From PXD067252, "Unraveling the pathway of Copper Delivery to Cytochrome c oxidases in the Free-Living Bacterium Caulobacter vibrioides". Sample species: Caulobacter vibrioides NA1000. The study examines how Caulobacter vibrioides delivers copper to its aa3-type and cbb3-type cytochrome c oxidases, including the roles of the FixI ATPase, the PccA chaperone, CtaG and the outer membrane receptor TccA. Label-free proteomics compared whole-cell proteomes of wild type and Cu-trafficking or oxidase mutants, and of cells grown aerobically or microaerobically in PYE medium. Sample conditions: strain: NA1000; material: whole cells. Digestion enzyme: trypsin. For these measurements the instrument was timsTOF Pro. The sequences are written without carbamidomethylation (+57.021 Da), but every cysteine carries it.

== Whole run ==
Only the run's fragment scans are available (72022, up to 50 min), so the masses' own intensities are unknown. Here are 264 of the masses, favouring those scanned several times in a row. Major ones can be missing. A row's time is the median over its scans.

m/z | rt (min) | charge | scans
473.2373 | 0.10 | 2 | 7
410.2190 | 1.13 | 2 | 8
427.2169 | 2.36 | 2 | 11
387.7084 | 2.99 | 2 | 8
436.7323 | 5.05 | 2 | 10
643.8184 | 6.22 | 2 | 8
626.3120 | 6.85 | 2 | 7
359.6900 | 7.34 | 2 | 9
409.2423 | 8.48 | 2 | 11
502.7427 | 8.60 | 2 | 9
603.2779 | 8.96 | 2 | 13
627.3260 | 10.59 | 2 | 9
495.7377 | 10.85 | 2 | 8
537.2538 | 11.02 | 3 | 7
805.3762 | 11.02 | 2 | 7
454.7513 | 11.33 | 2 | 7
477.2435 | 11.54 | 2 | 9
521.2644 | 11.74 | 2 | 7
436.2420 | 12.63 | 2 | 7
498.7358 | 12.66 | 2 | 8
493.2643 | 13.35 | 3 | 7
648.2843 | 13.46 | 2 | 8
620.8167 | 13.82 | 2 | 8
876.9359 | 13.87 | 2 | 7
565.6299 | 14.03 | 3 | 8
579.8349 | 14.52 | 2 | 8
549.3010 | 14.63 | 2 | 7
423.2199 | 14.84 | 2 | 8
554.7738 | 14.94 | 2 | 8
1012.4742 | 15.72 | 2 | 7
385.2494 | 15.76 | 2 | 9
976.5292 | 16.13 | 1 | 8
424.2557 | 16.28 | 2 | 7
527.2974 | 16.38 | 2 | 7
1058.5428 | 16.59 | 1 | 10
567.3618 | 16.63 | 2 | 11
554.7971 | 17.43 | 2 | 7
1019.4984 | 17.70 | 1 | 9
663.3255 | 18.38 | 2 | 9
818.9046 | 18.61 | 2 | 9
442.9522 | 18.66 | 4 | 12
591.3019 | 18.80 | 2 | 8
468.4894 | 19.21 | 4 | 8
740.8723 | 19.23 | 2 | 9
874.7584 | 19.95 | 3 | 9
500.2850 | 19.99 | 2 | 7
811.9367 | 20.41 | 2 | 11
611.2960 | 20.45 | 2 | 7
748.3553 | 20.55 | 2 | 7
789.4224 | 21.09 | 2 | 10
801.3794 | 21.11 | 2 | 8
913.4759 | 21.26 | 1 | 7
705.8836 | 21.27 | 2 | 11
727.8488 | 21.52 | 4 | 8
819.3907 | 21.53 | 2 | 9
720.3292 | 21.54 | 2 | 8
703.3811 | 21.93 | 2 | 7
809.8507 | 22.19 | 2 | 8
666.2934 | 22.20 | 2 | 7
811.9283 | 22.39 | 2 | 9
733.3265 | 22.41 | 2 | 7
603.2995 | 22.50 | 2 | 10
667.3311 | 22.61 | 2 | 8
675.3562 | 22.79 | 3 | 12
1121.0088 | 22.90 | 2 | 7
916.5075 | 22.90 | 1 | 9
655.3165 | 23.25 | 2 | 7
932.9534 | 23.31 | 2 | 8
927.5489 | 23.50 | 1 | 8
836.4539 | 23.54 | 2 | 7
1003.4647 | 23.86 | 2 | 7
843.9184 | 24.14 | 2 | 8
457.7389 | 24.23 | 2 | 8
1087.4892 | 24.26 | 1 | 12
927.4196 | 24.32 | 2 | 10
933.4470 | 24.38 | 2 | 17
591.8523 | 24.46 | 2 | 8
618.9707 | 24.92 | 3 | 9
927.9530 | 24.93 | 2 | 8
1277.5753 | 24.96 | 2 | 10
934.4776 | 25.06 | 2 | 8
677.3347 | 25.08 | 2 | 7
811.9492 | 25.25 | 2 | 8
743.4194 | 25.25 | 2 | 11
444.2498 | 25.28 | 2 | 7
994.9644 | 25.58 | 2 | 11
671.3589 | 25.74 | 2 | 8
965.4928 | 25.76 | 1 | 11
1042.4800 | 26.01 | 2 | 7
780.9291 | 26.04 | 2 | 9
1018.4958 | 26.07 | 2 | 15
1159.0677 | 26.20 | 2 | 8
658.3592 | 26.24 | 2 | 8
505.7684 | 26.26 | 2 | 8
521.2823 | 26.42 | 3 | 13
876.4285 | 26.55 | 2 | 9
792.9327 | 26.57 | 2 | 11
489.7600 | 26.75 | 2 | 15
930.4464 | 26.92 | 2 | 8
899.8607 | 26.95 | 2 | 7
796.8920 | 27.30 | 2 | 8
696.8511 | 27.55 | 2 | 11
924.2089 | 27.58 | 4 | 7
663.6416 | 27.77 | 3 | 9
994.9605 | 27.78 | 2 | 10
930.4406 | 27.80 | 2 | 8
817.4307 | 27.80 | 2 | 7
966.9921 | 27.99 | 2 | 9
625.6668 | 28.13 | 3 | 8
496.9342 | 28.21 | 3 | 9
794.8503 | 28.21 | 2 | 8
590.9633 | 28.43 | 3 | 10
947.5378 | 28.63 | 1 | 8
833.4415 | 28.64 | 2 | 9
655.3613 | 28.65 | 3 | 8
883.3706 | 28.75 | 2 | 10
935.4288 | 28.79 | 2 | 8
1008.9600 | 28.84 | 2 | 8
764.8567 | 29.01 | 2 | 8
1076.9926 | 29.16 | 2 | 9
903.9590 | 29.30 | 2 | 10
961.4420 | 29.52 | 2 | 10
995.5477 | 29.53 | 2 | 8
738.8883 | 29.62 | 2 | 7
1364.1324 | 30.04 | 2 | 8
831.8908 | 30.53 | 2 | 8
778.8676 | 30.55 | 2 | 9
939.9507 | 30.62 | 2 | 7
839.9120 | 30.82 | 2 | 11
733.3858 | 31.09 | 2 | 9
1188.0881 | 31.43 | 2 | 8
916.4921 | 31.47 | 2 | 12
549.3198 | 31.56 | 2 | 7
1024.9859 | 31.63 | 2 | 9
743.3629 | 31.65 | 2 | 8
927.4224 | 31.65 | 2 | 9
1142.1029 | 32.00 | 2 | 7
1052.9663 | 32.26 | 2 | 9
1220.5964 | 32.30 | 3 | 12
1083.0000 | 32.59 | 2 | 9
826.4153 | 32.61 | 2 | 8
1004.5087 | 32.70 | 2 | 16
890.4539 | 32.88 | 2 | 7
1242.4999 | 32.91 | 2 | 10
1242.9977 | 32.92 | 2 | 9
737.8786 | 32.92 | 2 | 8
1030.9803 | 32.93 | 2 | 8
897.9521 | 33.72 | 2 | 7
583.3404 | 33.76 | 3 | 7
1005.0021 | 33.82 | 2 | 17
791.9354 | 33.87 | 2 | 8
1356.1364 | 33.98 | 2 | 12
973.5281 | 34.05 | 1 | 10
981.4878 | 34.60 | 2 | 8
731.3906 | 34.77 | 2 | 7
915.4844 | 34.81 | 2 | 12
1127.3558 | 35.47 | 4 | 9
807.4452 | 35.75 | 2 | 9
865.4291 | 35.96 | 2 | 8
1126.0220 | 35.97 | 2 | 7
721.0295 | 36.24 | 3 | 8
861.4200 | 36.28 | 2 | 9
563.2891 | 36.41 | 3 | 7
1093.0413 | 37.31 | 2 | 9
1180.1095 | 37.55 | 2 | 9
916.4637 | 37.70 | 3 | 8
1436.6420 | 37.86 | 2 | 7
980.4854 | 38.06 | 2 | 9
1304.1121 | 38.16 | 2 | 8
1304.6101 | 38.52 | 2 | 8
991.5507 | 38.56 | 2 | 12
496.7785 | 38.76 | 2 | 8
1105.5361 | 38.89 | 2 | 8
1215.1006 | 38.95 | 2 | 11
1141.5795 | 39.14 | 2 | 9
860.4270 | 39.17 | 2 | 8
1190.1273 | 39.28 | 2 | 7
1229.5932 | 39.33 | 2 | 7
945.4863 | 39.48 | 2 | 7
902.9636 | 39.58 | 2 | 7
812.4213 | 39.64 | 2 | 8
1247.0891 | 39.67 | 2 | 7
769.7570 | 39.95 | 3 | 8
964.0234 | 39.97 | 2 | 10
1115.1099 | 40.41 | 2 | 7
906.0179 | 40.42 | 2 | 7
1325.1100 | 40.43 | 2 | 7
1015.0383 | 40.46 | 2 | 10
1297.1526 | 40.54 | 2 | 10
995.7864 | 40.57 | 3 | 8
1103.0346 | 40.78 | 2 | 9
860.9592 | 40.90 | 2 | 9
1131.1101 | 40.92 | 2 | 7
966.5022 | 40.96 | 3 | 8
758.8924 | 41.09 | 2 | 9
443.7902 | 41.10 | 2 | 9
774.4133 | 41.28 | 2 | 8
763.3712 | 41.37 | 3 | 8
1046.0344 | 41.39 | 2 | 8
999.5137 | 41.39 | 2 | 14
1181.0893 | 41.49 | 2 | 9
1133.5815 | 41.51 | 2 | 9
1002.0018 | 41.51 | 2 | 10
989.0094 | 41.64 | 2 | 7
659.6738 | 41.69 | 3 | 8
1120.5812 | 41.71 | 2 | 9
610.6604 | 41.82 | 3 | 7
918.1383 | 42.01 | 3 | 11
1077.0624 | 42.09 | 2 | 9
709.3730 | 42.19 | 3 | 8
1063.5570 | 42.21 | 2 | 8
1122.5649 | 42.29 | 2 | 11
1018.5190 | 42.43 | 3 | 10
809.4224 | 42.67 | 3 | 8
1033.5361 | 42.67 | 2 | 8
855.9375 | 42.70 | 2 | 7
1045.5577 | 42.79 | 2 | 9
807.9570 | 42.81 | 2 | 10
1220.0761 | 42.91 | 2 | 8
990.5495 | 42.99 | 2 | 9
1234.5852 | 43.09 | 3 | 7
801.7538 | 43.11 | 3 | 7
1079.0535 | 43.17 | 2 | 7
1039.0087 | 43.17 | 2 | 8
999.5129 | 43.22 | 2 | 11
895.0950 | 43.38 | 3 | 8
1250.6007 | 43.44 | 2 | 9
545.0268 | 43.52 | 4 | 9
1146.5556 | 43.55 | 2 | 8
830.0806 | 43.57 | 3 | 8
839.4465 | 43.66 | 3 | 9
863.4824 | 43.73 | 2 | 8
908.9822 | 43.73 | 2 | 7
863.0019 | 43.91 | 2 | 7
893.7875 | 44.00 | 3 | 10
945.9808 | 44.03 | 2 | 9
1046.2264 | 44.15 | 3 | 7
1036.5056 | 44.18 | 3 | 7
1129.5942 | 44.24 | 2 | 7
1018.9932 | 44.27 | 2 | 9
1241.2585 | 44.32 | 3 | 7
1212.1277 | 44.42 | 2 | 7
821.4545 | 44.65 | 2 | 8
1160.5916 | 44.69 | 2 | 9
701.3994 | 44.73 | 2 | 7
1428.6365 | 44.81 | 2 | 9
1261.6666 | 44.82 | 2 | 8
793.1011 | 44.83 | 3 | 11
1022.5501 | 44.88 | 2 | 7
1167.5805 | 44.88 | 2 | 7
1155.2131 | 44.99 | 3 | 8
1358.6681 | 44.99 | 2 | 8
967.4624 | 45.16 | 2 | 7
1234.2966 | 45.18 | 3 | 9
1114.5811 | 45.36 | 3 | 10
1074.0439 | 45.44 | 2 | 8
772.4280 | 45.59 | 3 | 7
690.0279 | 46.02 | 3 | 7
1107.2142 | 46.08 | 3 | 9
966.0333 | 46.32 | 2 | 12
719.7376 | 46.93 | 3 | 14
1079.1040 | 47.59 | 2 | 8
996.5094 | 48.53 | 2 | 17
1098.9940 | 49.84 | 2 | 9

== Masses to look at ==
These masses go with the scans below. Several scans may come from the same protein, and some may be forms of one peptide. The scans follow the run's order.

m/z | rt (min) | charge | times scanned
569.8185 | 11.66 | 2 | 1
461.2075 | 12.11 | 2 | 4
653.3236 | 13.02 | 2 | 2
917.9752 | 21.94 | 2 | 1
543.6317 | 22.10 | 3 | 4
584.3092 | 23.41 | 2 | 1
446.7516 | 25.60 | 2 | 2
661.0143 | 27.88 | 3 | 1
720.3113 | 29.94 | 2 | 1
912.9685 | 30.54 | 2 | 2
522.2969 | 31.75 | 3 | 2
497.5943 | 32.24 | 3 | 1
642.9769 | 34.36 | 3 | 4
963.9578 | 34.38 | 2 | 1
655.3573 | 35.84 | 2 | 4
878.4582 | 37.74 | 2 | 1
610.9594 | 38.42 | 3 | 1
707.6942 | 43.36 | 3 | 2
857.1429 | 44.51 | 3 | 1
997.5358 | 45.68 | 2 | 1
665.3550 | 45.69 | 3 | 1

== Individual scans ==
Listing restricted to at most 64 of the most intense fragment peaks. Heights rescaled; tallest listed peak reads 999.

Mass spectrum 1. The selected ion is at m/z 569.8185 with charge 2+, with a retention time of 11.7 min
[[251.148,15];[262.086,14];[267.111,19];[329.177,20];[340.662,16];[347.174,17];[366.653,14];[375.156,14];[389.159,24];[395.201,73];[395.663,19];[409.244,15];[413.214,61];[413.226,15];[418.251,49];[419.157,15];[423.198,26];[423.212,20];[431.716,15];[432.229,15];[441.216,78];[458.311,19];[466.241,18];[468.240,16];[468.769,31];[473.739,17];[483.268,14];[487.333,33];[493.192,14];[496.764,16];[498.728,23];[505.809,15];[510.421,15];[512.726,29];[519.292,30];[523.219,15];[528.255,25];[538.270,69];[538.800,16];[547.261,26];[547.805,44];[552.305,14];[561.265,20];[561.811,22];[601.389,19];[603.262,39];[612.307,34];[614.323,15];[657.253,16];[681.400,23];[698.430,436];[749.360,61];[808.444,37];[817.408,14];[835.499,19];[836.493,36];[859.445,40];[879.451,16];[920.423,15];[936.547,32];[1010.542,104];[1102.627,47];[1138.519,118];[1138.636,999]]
Peak labels:
| m/z | ion |
|---|---|
| 487.333 | y4 |
| 601.389 | y5 +N |
| 698.430 | y6 +P |
| 835.499 | y7 +H |
| 418.251 | y7²⁺ |
| 936.547 | y8 +T |
| 468.769 | y8²⁺ |
| 519.292 | y9²⁺ +T |
| 441.216 | b4 |
| 538.270 | b5 +P |
| 496.764 | b9²⁺ |
| 681.400 | y6-NH3 |
| 423.198 | b4-H2O |
| 413.214 | a4 |
| 1138.636 | precursor |
Proposed peptide: TTTHPNALRK
Match probability: 99%

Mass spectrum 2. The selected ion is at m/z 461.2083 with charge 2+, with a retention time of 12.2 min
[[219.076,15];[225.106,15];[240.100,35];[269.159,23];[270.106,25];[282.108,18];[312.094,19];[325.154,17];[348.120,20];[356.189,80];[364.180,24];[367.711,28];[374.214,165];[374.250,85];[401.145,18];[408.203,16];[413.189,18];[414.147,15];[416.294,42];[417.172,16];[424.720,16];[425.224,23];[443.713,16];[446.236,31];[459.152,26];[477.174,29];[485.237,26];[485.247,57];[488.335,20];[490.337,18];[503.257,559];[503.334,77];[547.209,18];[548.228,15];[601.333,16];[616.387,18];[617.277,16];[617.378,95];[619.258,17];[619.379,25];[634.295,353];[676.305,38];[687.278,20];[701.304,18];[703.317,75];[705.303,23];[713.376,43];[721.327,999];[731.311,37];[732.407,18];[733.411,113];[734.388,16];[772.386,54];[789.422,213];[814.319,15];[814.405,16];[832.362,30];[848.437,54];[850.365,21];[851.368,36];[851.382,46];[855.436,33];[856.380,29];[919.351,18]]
Peak labels:
| m/z | ion |
|---|---|
| 374.214 | y3 +QAR |
| 503.257 | y4 +E |
| 634.295 | y5 +M |
| 721.327 | y6 +S |
| 850.365 | y7 +E |
| 485.247 | y4-H2O |
| 617.277 | y5-NH3 |
| 703.317 | y6-H2O |
| 832.362 | y7-H2O |
| 417.172 | y7-NH3²⁺ |
| 270.106 | b3-H2O |
| 401.145 | b4-H2O |
| 348.120 | ESM internal |
Proposed peptide: AESMEQAR
Match probability: 99%

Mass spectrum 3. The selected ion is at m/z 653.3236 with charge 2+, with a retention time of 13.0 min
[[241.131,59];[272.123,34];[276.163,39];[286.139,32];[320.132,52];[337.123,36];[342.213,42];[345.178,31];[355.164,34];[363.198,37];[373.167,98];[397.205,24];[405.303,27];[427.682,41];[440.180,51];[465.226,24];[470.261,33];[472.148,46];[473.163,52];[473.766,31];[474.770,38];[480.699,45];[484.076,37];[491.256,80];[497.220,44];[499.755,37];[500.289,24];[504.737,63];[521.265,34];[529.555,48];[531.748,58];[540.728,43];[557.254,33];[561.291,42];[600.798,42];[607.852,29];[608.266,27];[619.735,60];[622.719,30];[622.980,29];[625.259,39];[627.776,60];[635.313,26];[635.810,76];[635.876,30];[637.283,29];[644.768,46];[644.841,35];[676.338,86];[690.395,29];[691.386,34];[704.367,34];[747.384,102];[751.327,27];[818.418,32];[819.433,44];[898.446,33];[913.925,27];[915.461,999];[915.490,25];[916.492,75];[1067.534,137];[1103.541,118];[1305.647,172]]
Peak labels:
| m/z | ion |
|---|---|
| 276.163 | y2 +TR |
| 363.198 | y3 +S |
| 491.256 | y5 +GA |
| 676.338 | y7 +GQ |
| 747.384 | y8 +A |
| 818.418 | y9 +A |
| 915.461 | y10 +P |
| 1103.541 | y12 +ST |
| 898.446 | y10-NH3 |
| 499.755 | y11-H2O²⁺ |
| 272.123 | b3-H2O |
| 373.167 | b4-H2O |
| 286.139 | STP internal |
Proposed peptide: TTSTPAAGQGASTR
Match probability: 99%

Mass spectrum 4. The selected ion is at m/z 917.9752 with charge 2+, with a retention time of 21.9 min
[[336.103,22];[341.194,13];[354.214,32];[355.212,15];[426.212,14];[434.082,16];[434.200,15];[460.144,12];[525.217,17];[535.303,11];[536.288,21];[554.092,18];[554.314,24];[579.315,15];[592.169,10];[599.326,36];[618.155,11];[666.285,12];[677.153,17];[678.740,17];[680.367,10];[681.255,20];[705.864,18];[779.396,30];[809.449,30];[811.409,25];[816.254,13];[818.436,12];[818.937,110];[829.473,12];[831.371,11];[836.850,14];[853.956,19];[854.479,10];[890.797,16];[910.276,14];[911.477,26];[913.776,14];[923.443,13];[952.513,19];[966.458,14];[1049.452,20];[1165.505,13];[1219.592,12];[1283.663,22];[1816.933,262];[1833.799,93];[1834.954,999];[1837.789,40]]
Peak labels:
| m/z | ion |
|---|---|
| 599.326 | y5 |
| 811.409 | y7 +PD |
| 818.436 | y14²⁺ |
| 853.956 | y15²⁺ +A |
| 535.303 | b5-H2O |
| 536.288 | b5-NH3 |
| 1834.954 | precursor |
Proposed peptide: QAPQKPFVQPDAQPQR
Match probability: 90%

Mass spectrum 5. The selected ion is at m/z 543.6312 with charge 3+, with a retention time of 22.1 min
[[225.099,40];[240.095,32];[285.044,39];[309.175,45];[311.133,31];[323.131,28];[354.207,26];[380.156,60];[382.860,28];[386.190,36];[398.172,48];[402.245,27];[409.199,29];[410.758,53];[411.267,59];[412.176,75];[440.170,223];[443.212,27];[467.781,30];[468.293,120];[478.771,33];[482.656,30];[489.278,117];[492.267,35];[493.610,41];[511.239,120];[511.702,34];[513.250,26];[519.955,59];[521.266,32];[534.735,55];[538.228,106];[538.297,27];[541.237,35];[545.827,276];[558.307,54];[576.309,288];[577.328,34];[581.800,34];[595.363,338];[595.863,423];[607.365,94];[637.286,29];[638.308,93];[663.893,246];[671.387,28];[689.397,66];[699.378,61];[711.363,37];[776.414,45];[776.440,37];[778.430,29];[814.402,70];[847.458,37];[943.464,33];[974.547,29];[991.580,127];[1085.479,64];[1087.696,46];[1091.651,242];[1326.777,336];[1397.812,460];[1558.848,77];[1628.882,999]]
Peak labels:
| m/z | ion |
|---|---|
| 468.293 | y4 |
| 410.758 | y7²⁺ +PVR |
| 467.781 | y8²⁺ +N |
| 991.580 | y9 +G |
| 545.827 | y10²⁺ +V |
| 595.363 | y11²⁺ +V |
| 1326.777 | y12 +H |
| 663.893 | y12²⁺ |
| 1397.812 | y13 +A |
| 519.955 | y14³⁺ +C |
| 440.170 | b4 |
| 638.308 | b6 +VV |
| 607.365 | y5-NH3 |
| 402.245 | y7-NH3²⁺ |
| 974.547 | y9-NH3 |
| 412.176 | a4 |
| 1628.882 | precursor |
| 595.863 | y11²⁺ iso1 |
Proposed peptide: ACAHVVGNPVRPPVR
Match probability: 99%

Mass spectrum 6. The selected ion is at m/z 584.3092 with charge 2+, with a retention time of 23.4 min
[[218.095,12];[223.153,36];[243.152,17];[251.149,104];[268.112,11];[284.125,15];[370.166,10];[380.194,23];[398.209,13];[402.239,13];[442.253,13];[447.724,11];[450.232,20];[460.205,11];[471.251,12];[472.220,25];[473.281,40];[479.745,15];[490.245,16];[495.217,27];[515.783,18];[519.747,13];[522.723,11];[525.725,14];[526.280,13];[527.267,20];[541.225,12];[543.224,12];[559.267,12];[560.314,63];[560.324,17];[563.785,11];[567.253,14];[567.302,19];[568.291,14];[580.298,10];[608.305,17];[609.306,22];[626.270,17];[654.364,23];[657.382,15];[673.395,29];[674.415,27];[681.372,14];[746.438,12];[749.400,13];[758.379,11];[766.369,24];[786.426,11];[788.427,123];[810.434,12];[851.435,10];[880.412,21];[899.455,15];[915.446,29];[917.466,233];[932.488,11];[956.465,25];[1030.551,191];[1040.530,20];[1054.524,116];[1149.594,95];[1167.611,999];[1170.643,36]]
Peak labels:
| m/z | ion |
|---|---|
| 402.239 | y3 +QVR |
| 473.281 | y4 +A |
| 560.314 | y5 +S |
| 673.395 | y6 +L |
| 788.427 | y7 +D |
| 917.466 | y8 +E |
| 1030.551 | y9 +L |
| 515.783 | y9²⁺ |
| 251.149 | b2 +HL |
| 380.194 | b3 +E |
| 495.217 | b4 +D |
| 608.305 | b5 +L |
| 766.369 | b7 +SA |
| 447.724 | b8²⁺ +Q |
| 899.455 | y8-H2O |
| 450.232 | y8-H2O²⁺ |
| 223.153 | a2 |
| 1167.611 | precursor |
Proposed peptide: HLEDLSAQVR
Match probability: 99%

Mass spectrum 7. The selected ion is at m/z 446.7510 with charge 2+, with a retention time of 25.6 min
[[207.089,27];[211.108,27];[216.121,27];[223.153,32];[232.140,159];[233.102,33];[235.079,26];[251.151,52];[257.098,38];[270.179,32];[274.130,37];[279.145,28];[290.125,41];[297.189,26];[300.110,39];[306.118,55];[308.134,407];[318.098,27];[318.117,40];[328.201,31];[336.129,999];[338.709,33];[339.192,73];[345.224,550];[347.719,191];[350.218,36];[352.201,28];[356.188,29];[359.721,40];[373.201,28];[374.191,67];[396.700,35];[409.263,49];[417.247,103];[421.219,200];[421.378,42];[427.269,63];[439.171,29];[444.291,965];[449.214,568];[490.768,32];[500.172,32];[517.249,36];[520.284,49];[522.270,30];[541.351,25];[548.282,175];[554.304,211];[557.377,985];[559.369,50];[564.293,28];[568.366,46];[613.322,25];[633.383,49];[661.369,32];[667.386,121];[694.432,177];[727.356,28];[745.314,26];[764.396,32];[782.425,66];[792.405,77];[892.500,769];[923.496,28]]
Peak labels:
| m/z | ion |
|---|---|
| 232.140 | y2 +GR |
| 345.224 | y3 +I |
| 444.291 | y4 +V |
| 557.377 | y5 +L |
| 694.432 | y6 +H |
| 347.719 | y6²⁺ |
| 336.129 | b3 +[Gln->pyro-Glu]-QSH |
| 449.214 | b4 +L |
| 548.282 | b5 +V |
| 661.369 | b6 +I |
| 328.201 | y3-NH3 |
| 427.269 | y4-NH3 |
| 318.117 | b3-H2O |
| 308.134 | a3 |
| 421.219 | a4 |
| 520.284 | a5 |
| 892.500 | precursor |
| 223.153 | HL-CO internal |
| 251.151 | HL internal |
| 270.179 | VIG internal |
| 350.218 | HLV internal |
Proposed peptide: [Gln->pyro-Glu]-QSHLVIGR
Match probability: 99%

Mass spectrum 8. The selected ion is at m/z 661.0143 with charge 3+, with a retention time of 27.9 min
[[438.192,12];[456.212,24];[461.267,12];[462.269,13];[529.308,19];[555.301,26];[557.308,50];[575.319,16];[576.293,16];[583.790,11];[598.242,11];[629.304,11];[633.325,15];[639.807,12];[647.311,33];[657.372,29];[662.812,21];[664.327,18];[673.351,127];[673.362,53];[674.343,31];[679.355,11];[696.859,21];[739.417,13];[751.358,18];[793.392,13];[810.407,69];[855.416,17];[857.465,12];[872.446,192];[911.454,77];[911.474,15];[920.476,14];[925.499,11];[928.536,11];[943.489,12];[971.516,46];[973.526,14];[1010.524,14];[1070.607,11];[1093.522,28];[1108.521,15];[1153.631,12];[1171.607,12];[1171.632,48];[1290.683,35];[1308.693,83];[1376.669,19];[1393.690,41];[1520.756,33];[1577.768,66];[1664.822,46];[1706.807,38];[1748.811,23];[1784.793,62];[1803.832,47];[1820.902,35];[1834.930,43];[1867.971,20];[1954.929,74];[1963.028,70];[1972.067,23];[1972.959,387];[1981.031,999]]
Peak labels:
| m/z | ion |
|---|---|
| 461.267 | y5 |
| 576.293 | y6 +D |
| 673.351 | y7 +P |
| 810.407 | y8 +H |
| 911.454 | y9 +T |
| 1010.524 | y10 +V |
| 555.301 | y11²⁺ +V |
| 557.308 | b5 |
| 872.446 | b8 +VTD |
| 971.516 | b9 +V |
| 1171.632 | b11 +VT |
| 1308.693 | b12 +H |
| 1520.756 | b14 +PD |
| 1577.768 | b15 +G |
| 1664.822 | b16 +S |
| 1834.930 | b18 +VA |
| 793.392 | y8-NH3 |
| 739.417 | b7-H2O |
| 855.416 | b8-NH3 |
| 1153.631 | b11-H2O |
| 1290.683 | b12-H2O |
| 529.308 | a5 |
| 1981.031 | precursor |
| 456.212 | PDGSV internal |
Proposed peptide: RTEGIVTDVVTHPDGSVAK
Match probability: 99%

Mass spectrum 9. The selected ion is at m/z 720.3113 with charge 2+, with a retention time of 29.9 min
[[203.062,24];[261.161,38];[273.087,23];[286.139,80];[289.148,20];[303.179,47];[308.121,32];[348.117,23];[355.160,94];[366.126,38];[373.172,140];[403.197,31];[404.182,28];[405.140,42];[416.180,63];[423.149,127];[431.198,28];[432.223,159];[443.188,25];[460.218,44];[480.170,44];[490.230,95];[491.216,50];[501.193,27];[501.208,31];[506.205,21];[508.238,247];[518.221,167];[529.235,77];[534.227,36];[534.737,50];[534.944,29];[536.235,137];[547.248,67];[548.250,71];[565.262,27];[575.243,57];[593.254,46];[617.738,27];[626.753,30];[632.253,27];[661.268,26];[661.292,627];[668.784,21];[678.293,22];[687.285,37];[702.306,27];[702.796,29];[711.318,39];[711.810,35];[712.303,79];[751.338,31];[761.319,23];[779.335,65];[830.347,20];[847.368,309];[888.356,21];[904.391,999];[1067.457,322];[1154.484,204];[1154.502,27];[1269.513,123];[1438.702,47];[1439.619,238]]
Peak labels:
| m/z | ion |
|---|---|
| 303.179 | y3 +GAR |
| 432.223 | y4 +E |
| 547.248 | y5 +D |
| 661.292 | y6 +N |
| 847.368 | y7 +W |
| 904.391 | y8 +G |
| 1067.457 | y9 +Y |
| 534.227 | y9²⁺ |
| 1154.484 | y10 +S |
| 1269.513 | y11 +D |
| 286.139 | b3 +GLD |
| 373.172 | b4 +S |
| 536.235 | b5 +Y |
| 593.254 | b6 +G |
| 779.335 | b7 +W |
| 529.235 | y5-H2O |
| 830.347 | y7-NH3 |
| 626.753 | y11-NH3²⁺ |
| 355.160 | b4-H2O |
| 518.221 | b5-H2O |
| 575.243 | b6-H2O |
| 761.319 | b7-H2O |
| 508.238 | a5 |
| 565.262 | a6 |
| 751.338 | a7 |
| 1439.619 | precursor |
| 308.121 | SYG internal |
| 423.149 | DSYG internal |
Proposed peptide: GLDSYGWNDEGAR
Match probability: 99%

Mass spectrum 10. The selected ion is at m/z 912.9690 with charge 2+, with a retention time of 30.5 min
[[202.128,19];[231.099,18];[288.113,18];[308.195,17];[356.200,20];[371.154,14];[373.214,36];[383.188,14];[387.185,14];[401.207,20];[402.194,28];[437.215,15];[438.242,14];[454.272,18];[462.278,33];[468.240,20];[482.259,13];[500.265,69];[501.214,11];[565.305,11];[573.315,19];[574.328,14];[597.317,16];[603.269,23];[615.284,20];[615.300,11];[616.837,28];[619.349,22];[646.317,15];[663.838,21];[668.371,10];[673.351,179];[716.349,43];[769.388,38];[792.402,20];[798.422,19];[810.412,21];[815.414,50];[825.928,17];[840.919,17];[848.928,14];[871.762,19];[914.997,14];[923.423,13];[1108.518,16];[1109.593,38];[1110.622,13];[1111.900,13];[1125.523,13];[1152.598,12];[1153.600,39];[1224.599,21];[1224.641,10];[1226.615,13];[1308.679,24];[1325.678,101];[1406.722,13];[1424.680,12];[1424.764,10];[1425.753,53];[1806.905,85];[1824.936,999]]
Against scan 8, this peptide measures about 156.10 Da lighter. The peaks in common include scan 8's y7 and y8. Moved by the same mass: scan 8's b5 to 401.207 (b4 here), b8 to 716.349 (b7 here), b9 to 815.414 (b8 here), b12 to 1152.598 (b11 here).
Peak labels:
| m/z | ion |
|---|---|
| 673.351 | y7 |
| 810.412 | y8 +H |
| 1109.593 | y11 +VVT |
| 1224.641 | y12 +D |
| 1325.678 | y13 +T |
| 1424.764 | y14 +V |
| 231.099 | b2 +TE |
| 288.113 | b3 +G |
| 401.207 | b4 +I |
| 500.265 | b5 +V |
| 716.349 | b7 +TD |
| 815.414 | b8 +V |
| 1152.598 | b11 +VTH |
| 792.402 | y8-H2O |
| 1406.722 | y14-H2O |
| 383.188 | b4-H2O |
| 482.259 | b5-H2O |
| 1824.936 | precursor |
Proposed peptide: TEGIVTDVVTHPDGSVAK
Match probability: 99%

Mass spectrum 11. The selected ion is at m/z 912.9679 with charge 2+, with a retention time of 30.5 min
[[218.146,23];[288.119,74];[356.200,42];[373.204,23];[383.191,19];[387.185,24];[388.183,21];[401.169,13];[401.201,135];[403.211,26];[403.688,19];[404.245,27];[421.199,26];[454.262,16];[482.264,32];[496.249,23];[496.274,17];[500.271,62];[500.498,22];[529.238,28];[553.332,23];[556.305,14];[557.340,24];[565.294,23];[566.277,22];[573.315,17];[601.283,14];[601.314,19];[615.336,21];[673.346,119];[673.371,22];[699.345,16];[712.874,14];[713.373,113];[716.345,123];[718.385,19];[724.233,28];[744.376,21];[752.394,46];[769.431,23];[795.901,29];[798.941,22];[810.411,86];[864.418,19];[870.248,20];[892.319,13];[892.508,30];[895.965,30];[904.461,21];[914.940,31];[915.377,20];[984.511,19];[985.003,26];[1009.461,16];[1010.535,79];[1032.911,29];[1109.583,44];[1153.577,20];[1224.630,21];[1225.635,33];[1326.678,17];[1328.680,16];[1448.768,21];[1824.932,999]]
Same precursor as scan 10 and at about the same time. Recurring here: scan 10's b3, b4, b5, b7, y7, y8, y11 and y12.
Peak labels:
| m/z | ion |
|---|---|
| 218.146 | y2 +AK |
| 404.245 | y4 +SV |
| 673.346 | y7 +PDG |
| 810.411 | y8 +H |
| 1010.535 | y10 +VT |
| 1109.583 | y11 +V |
| 1224.630 | y12 +D |
| 712.874 | y14²⁺ +VT |
| 288.119 | b3 +TEG |
| 401.201 | b4 +I |
| 500.271 | b5 +V |
| 601.314 | b6 +T |
| 716.345 | b7 +D |
| 383.191 | b4-H2O |
| 482.264 | b5-H2O |
| 904.461 | precursor-NH3²⁺ |
| 1824.932 | precursor |
Proposed peptide: TEGIVTDVVTHPDGSVAK
Match probability: 99%

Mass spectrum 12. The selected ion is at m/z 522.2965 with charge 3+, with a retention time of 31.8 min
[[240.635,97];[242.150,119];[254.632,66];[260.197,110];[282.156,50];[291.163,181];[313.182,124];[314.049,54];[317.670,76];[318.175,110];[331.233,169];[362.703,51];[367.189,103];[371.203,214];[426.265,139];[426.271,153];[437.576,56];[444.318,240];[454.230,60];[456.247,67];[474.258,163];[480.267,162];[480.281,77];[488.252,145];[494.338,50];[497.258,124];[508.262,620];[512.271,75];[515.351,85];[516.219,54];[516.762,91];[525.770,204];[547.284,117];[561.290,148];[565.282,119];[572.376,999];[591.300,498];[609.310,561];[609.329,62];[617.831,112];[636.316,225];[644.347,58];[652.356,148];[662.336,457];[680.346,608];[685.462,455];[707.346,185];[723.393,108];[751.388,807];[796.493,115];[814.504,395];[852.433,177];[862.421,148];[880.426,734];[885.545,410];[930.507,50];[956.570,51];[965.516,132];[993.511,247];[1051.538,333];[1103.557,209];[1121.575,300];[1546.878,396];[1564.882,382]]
Peak labels:
| m/z | ion |
|---|---|
| 260.197 | y2 +LK |
| 331.233 | y3 +A |
| 444.318 | y4 +L |
| 515.351 | y5 +A |
| 572.376 | y6 +G |
| 685.462 | y7 +L |
| 814.504 | y8 +E |
| 885.545 | y9 +A |
| 956.570 | y10 +A |
| 371.203 | b3 +VRD |
| 508.262 | b4 +H |
| 254.632 | b4²⁺ |
| 609.310 | b5 +T |
| 680.346 | b6 +A |
| 751.388 | b7 +A |
| 880.426 | b8 +E |
| 993.511 | b9 +L |
| 497.258 | b9²⁺ |
| 525.770 | b10²⁺ +G |
| 1121.575 | b11 +A |
| 561.290 | b11²⁺ |
| 617.831 | b12²⁺ +L |
| 796.493 | y8-H2O |
| 591.300 | b5-H2O |
| 662.336 | b6-H2O |
| 367.189 | b7-H2O²⁺ |
| 862.421 | b8-H2O |
| 488.252 | b9-H2O²⁺ |
| 516.762 | b10-H2O²⁺ |
| 1103.557 | b11-H2O |
| 644.347 | b13-H2O²⁺ |
| 480.267 | a4 |
| 652.356 | a6 |
| 723.393 | a7 |
| 852.433 | a8 |
| 965.516 | a9 |
| 1564.882 | precursor |
| 242.150 | LGA internal |
Proposed peptide: VRDHTAAELGALALK
Match probability: 99%

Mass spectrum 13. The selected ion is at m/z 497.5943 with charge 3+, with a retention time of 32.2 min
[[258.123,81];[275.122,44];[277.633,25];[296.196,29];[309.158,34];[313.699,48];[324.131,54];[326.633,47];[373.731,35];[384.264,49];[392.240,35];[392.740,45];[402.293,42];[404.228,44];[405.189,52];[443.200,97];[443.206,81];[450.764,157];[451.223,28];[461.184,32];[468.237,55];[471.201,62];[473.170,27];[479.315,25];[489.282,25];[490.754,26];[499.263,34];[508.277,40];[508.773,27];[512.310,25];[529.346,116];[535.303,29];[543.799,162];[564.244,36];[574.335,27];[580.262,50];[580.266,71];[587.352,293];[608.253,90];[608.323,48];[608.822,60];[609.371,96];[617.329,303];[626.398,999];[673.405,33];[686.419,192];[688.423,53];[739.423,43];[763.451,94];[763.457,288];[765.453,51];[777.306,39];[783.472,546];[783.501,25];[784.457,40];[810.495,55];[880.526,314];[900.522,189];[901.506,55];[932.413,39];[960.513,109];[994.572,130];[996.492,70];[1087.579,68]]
Peak labels:
| m/z | ion |
|---|---|
| 529.346 | y4 |
| 626.398 | y5 +P |
| 313.699 | y5²⁺ |
| 763.457 | y6 +H |
| 900.522 | y7 +H |
| 450.764 | y7²⁺ |
| 508.277 | y8²⁺ +D |
| 543.799 | y9²⁺ +A |
| 617.329 | y10²⁺ +F |
| 258.123 | b2 +AW |
| 405.189 | b3 +F |
| 384.264 | y3-NH3 |
| 512.310 | y4-NH3 |
| 609.371 | y5-NH3 |
| 499.263 | y8-H2O²⁺ |
| 608.323 | y10-H2O²⁺ |
| 608.822 | y10-NH3²⁺ |
| 324.131 | ADH internal |
| 471.201 | FADH internal |
Proposed peptide: AWFADHHPQILR
Match probability: 99%

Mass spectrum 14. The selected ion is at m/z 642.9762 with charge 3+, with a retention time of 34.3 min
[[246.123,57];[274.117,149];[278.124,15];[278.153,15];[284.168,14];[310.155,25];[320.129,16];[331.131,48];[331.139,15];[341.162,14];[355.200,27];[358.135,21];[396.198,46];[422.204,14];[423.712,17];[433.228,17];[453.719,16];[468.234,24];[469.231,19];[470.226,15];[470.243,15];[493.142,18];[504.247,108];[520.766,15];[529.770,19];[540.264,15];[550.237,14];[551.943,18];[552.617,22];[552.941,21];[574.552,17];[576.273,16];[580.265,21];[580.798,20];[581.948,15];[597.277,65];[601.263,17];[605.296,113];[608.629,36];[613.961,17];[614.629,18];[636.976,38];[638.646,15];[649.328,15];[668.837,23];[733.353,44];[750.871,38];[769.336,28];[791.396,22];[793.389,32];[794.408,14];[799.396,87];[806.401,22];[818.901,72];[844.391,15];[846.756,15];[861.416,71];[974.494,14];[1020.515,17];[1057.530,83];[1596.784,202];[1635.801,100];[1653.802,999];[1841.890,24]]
Peak labels:
| m/z | ion |
|---|---|
| 278.153 | y2 +MK |
| 504.247 | y4 +PE |
| 605.296 | y5 +T |
| 733.353 | y6 +Q |
| 861.416 | y7 +Q |
| 1057.530 | y9 +PV |
| 1596.784 | y14 |
| 1653.802 | y15 +G |
| 613.961 | y16³⁺ +W |
| 274.117 | b2 +SW |
| 331.139 | b3 +G |
| 769.336 | b7 |
| 844.391 | y7-NH3 |
| 422.204 | y7-H2O²⁺ |
| 1635.801 | y15-H2O |
| 818.901 | y15-NH3²⁺ |
| 246.123 | a2 |
| 636.976 | precursor-H2O³⁺ |
| 341.162 | WGP internal |
Proposed peptide: SWGPFGHTPVQQTPEMK
Match probability: 99%

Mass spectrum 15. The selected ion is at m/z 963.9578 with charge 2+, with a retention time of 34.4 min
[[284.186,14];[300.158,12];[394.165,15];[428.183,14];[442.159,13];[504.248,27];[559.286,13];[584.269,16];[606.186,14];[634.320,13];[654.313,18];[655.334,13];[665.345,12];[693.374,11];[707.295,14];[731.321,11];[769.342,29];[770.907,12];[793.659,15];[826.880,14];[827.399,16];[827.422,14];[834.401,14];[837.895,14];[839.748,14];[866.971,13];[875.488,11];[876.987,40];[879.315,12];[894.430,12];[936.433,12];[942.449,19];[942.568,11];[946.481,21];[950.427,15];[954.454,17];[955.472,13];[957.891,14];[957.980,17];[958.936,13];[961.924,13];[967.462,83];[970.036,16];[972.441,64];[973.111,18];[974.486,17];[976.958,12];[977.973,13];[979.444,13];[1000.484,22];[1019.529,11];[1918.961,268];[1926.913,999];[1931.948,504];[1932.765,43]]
Peak labels:
| m/z | ion |
|---|---|
| 504.248 | y4 |
| 827.399 | y15²⁺ |
| 769.342 | b7 |
| 1926.913 | precursor |
Proposed peptide: SWGPFGHTPVQQTPEMK
Match probability: 60%

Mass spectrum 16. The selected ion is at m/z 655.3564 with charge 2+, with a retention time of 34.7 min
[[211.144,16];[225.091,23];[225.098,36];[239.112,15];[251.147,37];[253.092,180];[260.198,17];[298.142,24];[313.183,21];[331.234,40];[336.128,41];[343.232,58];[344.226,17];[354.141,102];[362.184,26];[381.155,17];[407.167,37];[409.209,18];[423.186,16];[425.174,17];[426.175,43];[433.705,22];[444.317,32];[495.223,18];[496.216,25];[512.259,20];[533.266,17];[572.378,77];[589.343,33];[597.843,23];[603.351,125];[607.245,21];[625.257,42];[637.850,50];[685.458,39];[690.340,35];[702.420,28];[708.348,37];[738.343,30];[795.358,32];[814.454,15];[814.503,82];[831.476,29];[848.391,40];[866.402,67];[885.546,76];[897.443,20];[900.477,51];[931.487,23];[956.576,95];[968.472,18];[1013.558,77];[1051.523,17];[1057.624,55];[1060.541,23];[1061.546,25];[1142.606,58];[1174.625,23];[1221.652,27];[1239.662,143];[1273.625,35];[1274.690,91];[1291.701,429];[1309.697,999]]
Relative to scan 12, the neutral mass is about 255.17 Da lighter. Shared peaks include that scan's y2, y3, y4, y6, y7, y8, y9 and y10. Moved by the same mass: that scan's b4 to 253.092 (b2 here), b5 to 354.141 (b3 here), b6 to 425.174 (b4 here), b7 to 496.216 (b5 here), b8 to 625.257 (b6 here).
Peak labels:
| m/z | ion |
|---|---|
| 260.198 | y2 +LK |
| 331.234 | y3 +A |
| 444.317 | y4 +L |
| 572.378 | y6 +GA |
| 685.458 | y7 +L |
| 343.232 | y7²⁺ |
| 814.503 | y8 +E |
| 885.546 | y9 +A |
| 956.576 | y10 +A |
| 1057.624 | y11 +T |
| 597.843 | y12²⁺ +H |
| 253.092 | b2 +DH |
| 354.141 | b3 +T |
| 425.174 | b4 +A |
| 496.216 | b5 +A |
| 625.257 | b6 +E |
| 738.343 | b7 +L |
| 795.358 | b8 +G |
| 866.402 | b9 +A |
| 433.705 | b9²⁺ |
| 589.343 | y12-NH3²⁺ |
| 336.128 | b3-H2O |
| 407.167 | b4-H2O |
| 607.245 | b6-H2O |
| 848.391 | b9-H2O |
| 225.098 | a2 |
Proposed peptide: DHTAAELGALALK
Match probability: 99%

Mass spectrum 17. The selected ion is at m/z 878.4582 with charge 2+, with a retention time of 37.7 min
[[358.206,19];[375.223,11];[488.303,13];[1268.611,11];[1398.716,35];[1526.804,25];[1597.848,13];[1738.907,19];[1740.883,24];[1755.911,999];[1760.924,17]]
Peak labels:
| m/z | ion |
|---|---|
| 375.223 | y3 +VEK |
| 488.303 | y4 +L |
| 1398.716 | y13 |
| 1526.804 | y14 +K |
| 1597.848 | y15 +A |
| 358.206 | b4 |
| 1268.611 | b13 |
| 1755.911 | precursor |
Proposed peptide: SAAKPNAAEELADLVEK
Match probability: 90%

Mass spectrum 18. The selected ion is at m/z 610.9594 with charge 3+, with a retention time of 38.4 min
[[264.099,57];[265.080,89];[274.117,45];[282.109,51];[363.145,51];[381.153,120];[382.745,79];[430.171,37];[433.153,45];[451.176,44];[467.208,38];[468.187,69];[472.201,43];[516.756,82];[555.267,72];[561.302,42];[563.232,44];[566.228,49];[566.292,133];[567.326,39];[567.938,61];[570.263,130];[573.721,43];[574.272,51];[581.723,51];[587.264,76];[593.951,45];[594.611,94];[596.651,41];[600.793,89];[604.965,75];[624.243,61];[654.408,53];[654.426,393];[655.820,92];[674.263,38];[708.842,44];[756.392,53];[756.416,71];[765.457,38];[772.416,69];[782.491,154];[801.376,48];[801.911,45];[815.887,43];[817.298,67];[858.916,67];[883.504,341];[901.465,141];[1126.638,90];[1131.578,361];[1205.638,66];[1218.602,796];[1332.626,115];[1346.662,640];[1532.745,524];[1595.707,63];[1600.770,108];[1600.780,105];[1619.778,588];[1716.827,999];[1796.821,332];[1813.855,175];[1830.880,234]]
Peak labels:
| m/z | ion |
|---|---|
| 772.416 | y7 |
| 901.465 | y8 +E |
| 516.756 | y9²⁺ +M |
| 1131.578 | y10 +V |
| 566.292 | y10²⁺ |
| 1218.602 | y11 +S |
| 1346.662 | y12 +Q |
| 1532.745 | y13 +W |
| 1619.778 | y14 +S |
| 1716.827 | y15 +P |
| 858.916 | y15²⁺ |
| 282.109 | b3-NH3 |
| 467.208 | b4-H2O |
| 468.187 | b4-NH3 |
| 1830.880 | precursor |
| 274.117 | SW internal |
Proposed peptide: NPSWQSVMEGMGVRPR
Match probability: 99%

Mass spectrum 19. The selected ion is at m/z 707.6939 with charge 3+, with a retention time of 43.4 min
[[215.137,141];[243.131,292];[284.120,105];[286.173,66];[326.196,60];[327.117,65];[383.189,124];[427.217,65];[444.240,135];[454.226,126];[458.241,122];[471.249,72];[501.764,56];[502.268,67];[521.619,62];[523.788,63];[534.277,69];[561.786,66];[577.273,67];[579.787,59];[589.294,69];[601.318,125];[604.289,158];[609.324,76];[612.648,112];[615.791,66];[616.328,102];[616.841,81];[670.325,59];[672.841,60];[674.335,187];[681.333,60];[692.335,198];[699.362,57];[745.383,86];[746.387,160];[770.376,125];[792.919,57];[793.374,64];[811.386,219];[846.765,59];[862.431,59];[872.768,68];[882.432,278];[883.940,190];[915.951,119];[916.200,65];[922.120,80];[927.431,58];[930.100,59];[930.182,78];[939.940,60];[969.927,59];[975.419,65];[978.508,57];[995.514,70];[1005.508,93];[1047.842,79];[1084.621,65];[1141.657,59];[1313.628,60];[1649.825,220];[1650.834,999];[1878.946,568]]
Peak labels:
| m/z | ion |
|---|---|
| 674.335 | y5 |
| 811.386 | y6 +H |
| 882.432 | y7 +A |
| 995.514 | y8 +L |
| 692.335 | y12²⁺ |
| 1650.834 | y15 +PAV |
| 589.294 | y16³⁺ +D |
| 1878.946 | y17 +I |
| 243.131 | b2 +LE |
| 471.249 | b4 +ID |
| 978.508 | y8-NH3 |
| 215.137 | a2 |
| 383.189 | DPAV internal |
Proposed peptide: LEIDPAVATSELAHAWQNR
Match probability: 90%

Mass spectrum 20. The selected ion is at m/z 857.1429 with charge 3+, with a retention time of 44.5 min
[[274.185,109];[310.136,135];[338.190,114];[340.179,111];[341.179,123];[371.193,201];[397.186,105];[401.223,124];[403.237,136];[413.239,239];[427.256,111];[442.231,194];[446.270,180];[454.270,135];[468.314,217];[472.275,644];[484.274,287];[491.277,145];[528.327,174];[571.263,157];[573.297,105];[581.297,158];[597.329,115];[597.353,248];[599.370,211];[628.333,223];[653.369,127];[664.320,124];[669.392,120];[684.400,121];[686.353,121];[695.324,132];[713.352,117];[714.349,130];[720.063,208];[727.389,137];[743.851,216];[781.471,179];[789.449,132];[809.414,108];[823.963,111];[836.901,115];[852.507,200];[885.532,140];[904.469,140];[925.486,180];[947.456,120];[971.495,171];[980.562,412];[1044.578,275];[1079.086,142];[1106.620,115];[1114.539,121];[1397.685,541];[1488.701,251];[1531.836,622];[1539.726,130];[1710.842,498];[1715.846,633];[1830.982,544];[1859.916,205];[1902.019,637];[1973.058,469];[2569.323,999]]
Peak labels:
| m/z | ion |
|---|---|
| 472.275 | y4 |
| 885.532 | y8 |
| 653.369 | y12²⁺ |
| 1531.836 | y14 +PE |
| 1830.982 | y17 +DAL |
| 1902.019 | y18 +A |
| 1973.058 | y19 +A |
| 1079.086 | y21²⁺ +AL |
| 413.239 | b4 |
| 484.274 | b5 +A |
| 597.353 | b6 +L |
| 925.486 | b10 |
| 454.270 | y4-H2O |
| 371.193 | VAEA internal |
Proposed peptide: LVAEALAADALPELSGYATIKPEVK
Match probability: 45%
Runners-up: LVAEALAADAIPELSGYATIKPEVK, probability 45%
I/L variants: identical fragment masses.

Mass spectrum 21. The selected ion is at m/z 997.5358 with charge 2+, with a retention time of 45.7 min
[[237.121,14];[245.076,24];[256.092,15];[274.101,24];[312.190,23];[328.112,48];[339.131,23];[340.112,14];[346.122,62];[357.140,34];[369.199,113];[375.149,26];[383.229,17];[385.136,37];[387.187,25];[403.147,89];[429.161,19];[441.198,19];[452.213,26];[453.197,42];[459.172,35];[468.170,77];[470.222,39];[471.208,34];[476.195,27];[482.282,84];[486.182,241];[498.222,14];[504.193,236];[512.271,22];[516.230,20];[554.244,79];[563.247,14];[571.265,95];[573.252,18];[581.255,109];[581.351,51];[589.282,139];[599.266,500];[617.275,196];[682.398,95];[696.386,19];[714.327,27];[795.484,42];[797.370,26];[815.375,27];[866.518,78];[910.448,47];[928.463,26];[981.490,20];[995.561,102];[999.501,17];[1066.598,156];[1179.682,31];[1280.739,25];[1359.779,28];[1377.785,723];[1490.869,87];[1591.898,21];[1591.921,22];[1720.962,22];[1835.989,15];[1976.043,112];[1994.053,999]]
Peak labels:
| m/z | ion |
|---|---|
| 369.199 | y3 +GHR |
| 482.282 | y4 +I |
| 581.351 | y5 +V |
| 682.398 | y6 +T |
| 795.484 | y7 +L |
| 866.518 | y8 +A |
| 995.561 | y9 +E |
| 1066.598 | y10 +A |
| 1179.682 | y11 +L |
| 1280.739 | y12 +T |
| 1377.785 | y13 +P |
| 1490.869 | y14 +I |
| 1591.921 | y15 +T |
| 1720.962 | y16 +E |
| 1835.989 | y17 +D |
| 274.101 | b3 +GTD |
| 403.147 | b4 +E |
| 504.193 | b5 +T |
| 617.275 | b6 +I |
| 714.327 | b7 +P |
| 815.375 | b8 +T |
| 928.463 | b9 +L |
| 999.501 | b10 +A |
| 1359.779 | y13-H2O |
| 256.092 | b3-H2O |
| 385.136 | b4-H2O |
| 486.182 | b5-H2O |
| 599.266 | b6-H2O |
| 797.370 | b8-H2O |
| 910.448 | b9-H2O |
| 981.490 | b10-H2O |
| 375.149 | a4 |
| 476.195 | a5 |
| 589.282 | a6 |
| 1994.053 | precursor |
| 245.076 | DE internal |
| 312.190 | TIP internal |
| 328.112 | TDE-H2O internal |
| 346.122 | TDE internal |
| 383.229 | PTLA internal |
| 512.271 | PTLAE internal |
Proposed peptide: GTDETIPTLAEALTVIGHR
Match probability: 99%

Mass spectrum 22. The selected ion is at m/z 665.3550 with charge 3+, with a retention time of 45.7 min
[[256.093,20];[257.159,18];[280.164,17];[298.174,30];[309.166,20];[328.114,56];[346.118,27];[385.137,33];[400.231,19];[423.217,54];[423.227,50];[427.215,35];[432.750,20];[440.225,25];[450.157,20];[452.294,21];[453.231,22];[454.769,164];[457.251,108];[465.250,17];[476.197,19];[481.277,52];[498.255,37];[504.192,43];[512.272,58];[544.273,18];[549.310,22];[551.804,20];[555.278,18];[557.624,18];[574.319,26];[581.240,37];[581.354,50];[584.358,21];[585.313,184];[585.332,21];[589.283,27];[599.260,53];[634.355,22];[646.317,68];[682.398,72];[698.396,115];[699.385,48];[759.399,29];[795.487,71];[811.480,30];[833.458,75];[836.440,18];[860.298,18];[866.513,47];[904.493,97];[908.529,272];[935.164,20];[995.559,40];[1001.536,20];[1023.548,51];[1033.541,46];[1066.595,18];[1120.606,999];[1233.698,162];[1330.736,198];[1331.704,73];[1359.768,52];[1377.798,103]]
The same neutral mass as scan 21, in a different charge state and at about the same time. The peaks in common include scan 21's b5, y5, y6, y7, y8, y9, y10 and y13.
Peak labels:
| m/z | ion |
|---|---|
| 581.354 | y5 |
| 682.398 | y6 +T |
| 795.487 | y7 +L |
| 866.513 | y8 +A |
| 995.559 | y9 +E |
| 1066.595 | y10 +A |
| 1377.798 | y13 +PTL |
| 574.319 | y16³⁺ +ETI |
| 504.192 | b5 |
| 465.250 | y4-NH3 |
| 1359.768 | y13-H2O |
| 256.093 | b3-H2O |
| 385.137 | b4-H2O |
| 599.260 | b6-H2O |
| 476.197 | a5 |
Proposed peptide: GTDETIPTLAEALTVIGHR
Match probability: 90%

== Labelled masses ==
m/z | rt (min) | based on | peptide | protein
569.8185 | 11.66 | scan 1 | TTTHPNALRK | Tryptophan halogenase superfamily protein (A0A0H3C756)
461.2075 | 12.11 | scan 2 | AESMEQAR | murG
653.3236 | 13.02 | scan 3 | TTSTPAAGQGASTR | Uncharacterized protein (A0A0H3CCJ5)
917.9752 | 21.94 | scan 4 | QAPQKPFVQPDAQPQR | Uncharacterized protein (A0A0H3CCJ5)
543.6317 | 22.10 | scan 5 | ACAHVVGNPVRPPVR | murG
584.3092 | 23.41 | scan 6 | HLEDLSAQVR | sfsA
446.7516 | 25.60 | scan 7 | [Gln->pyro-Glu]-QSHLVIGR | murG
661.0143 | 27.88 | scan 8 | RTEGIVTDVVTHPDGSVAK | Tryptophan halogenase superfamily protein (A0A0H3C756)
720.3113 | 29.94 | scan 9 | GLDSYGWNDEGAR | Glycerophosphoryl diester phosphodiesterase (A0A0H3C9X0)
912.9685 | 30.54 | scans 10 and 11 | TEGIVTDVVTHPDGSVAK | Tryptophan halogenase superfamily protein (A0A0H3C756)
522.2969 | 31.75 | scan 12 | VRDHTAAELGALALK | Glycerophosphoryl diester phosphodiesterase (A0A0H3C9X0)
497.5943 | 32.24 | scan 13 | AWFADHHPQILR | Glycerophosphoryl diester phosphodiesterase (A0A0H3C9X0)
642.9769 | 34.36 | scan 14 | SWGPFGHTPVQQTPEMK | Uncharacterized protein (A0A0H3C9K9)
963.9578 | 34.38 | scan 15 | SWGPFGHTPVQQTPEMK (uncertain) | Uncharacterized protein (A0A0H3C9K9), if the peptide is right
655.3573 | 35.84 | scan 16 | DHTAAELGALALK | Glycerophosphoryl diester phosphodiesterase (A0A0H3C9X0)
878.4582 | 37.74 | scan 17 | SAAKPNAAEELADLVEK | murG
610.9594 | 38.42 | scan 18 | NPSWQSVMEGMGVRPR | Tryptophan halogenase superfamily protein (A0A0H3C756)
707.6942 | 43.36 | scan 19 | LEIDPAVATSELAHAWQNR | glsA
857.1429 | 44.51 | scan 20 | LVAEALAADALPELSGYATIKPEVK (I or L uncertain) | sfsA
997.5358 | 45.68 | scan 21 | GTDETIPTLAEALTVIGHR | Glycerophosphoryl diester phosphodiesterase (A0A0H3C9X0)
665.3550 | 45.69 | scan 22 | GTDETIPTLAEALTVIGHR | Glycerophosphoryl diester phosphodiesterase (A0A0H3C9X0)

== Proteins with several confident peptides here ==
- Scans 1, 8, 10, 11 and 18: 4 peptides of Tryptophan halogenase superfamily protein (CCNA_01023, A0A0H3C756). These scans cover residues 2-11, 185-203 and 442-457 of its 516 residues.
- Scans 2, 5, 7 and 17: 4 peptides of UDP-N-acetylglucosamine--N-acetylmuramyl-(pentapeptide) pyrophosphoryl-undecaprenol N-acetylglucosamine transferase (murG, B8H091). These scans cover residues 156-170, 225-232, 257-264 and 342-358 of its 361 residues.
- Scans 3 and 4: 2 peptides of Uncharacterized protein (CCNA_03790, A0A0H3CCJ5). These scans cover residues 16-29 and 64-79 of its 91 residues.
- Scans 6 and 20: 2 peptides of Sugar fermentation stimulation protein homolog (sfsA, B8H0Z4). These scans cover residues 87-111 and 159-168 of its 239 residues.
- Scans 9, 12, 13, 16, 21 and 22: 5 peptides of Glycerophosphoryl diester phosphodiesterase (CCNA_02240, A0A0H3C9X0). These scans cover residues 83-116 and 159-183 of its 257 residues.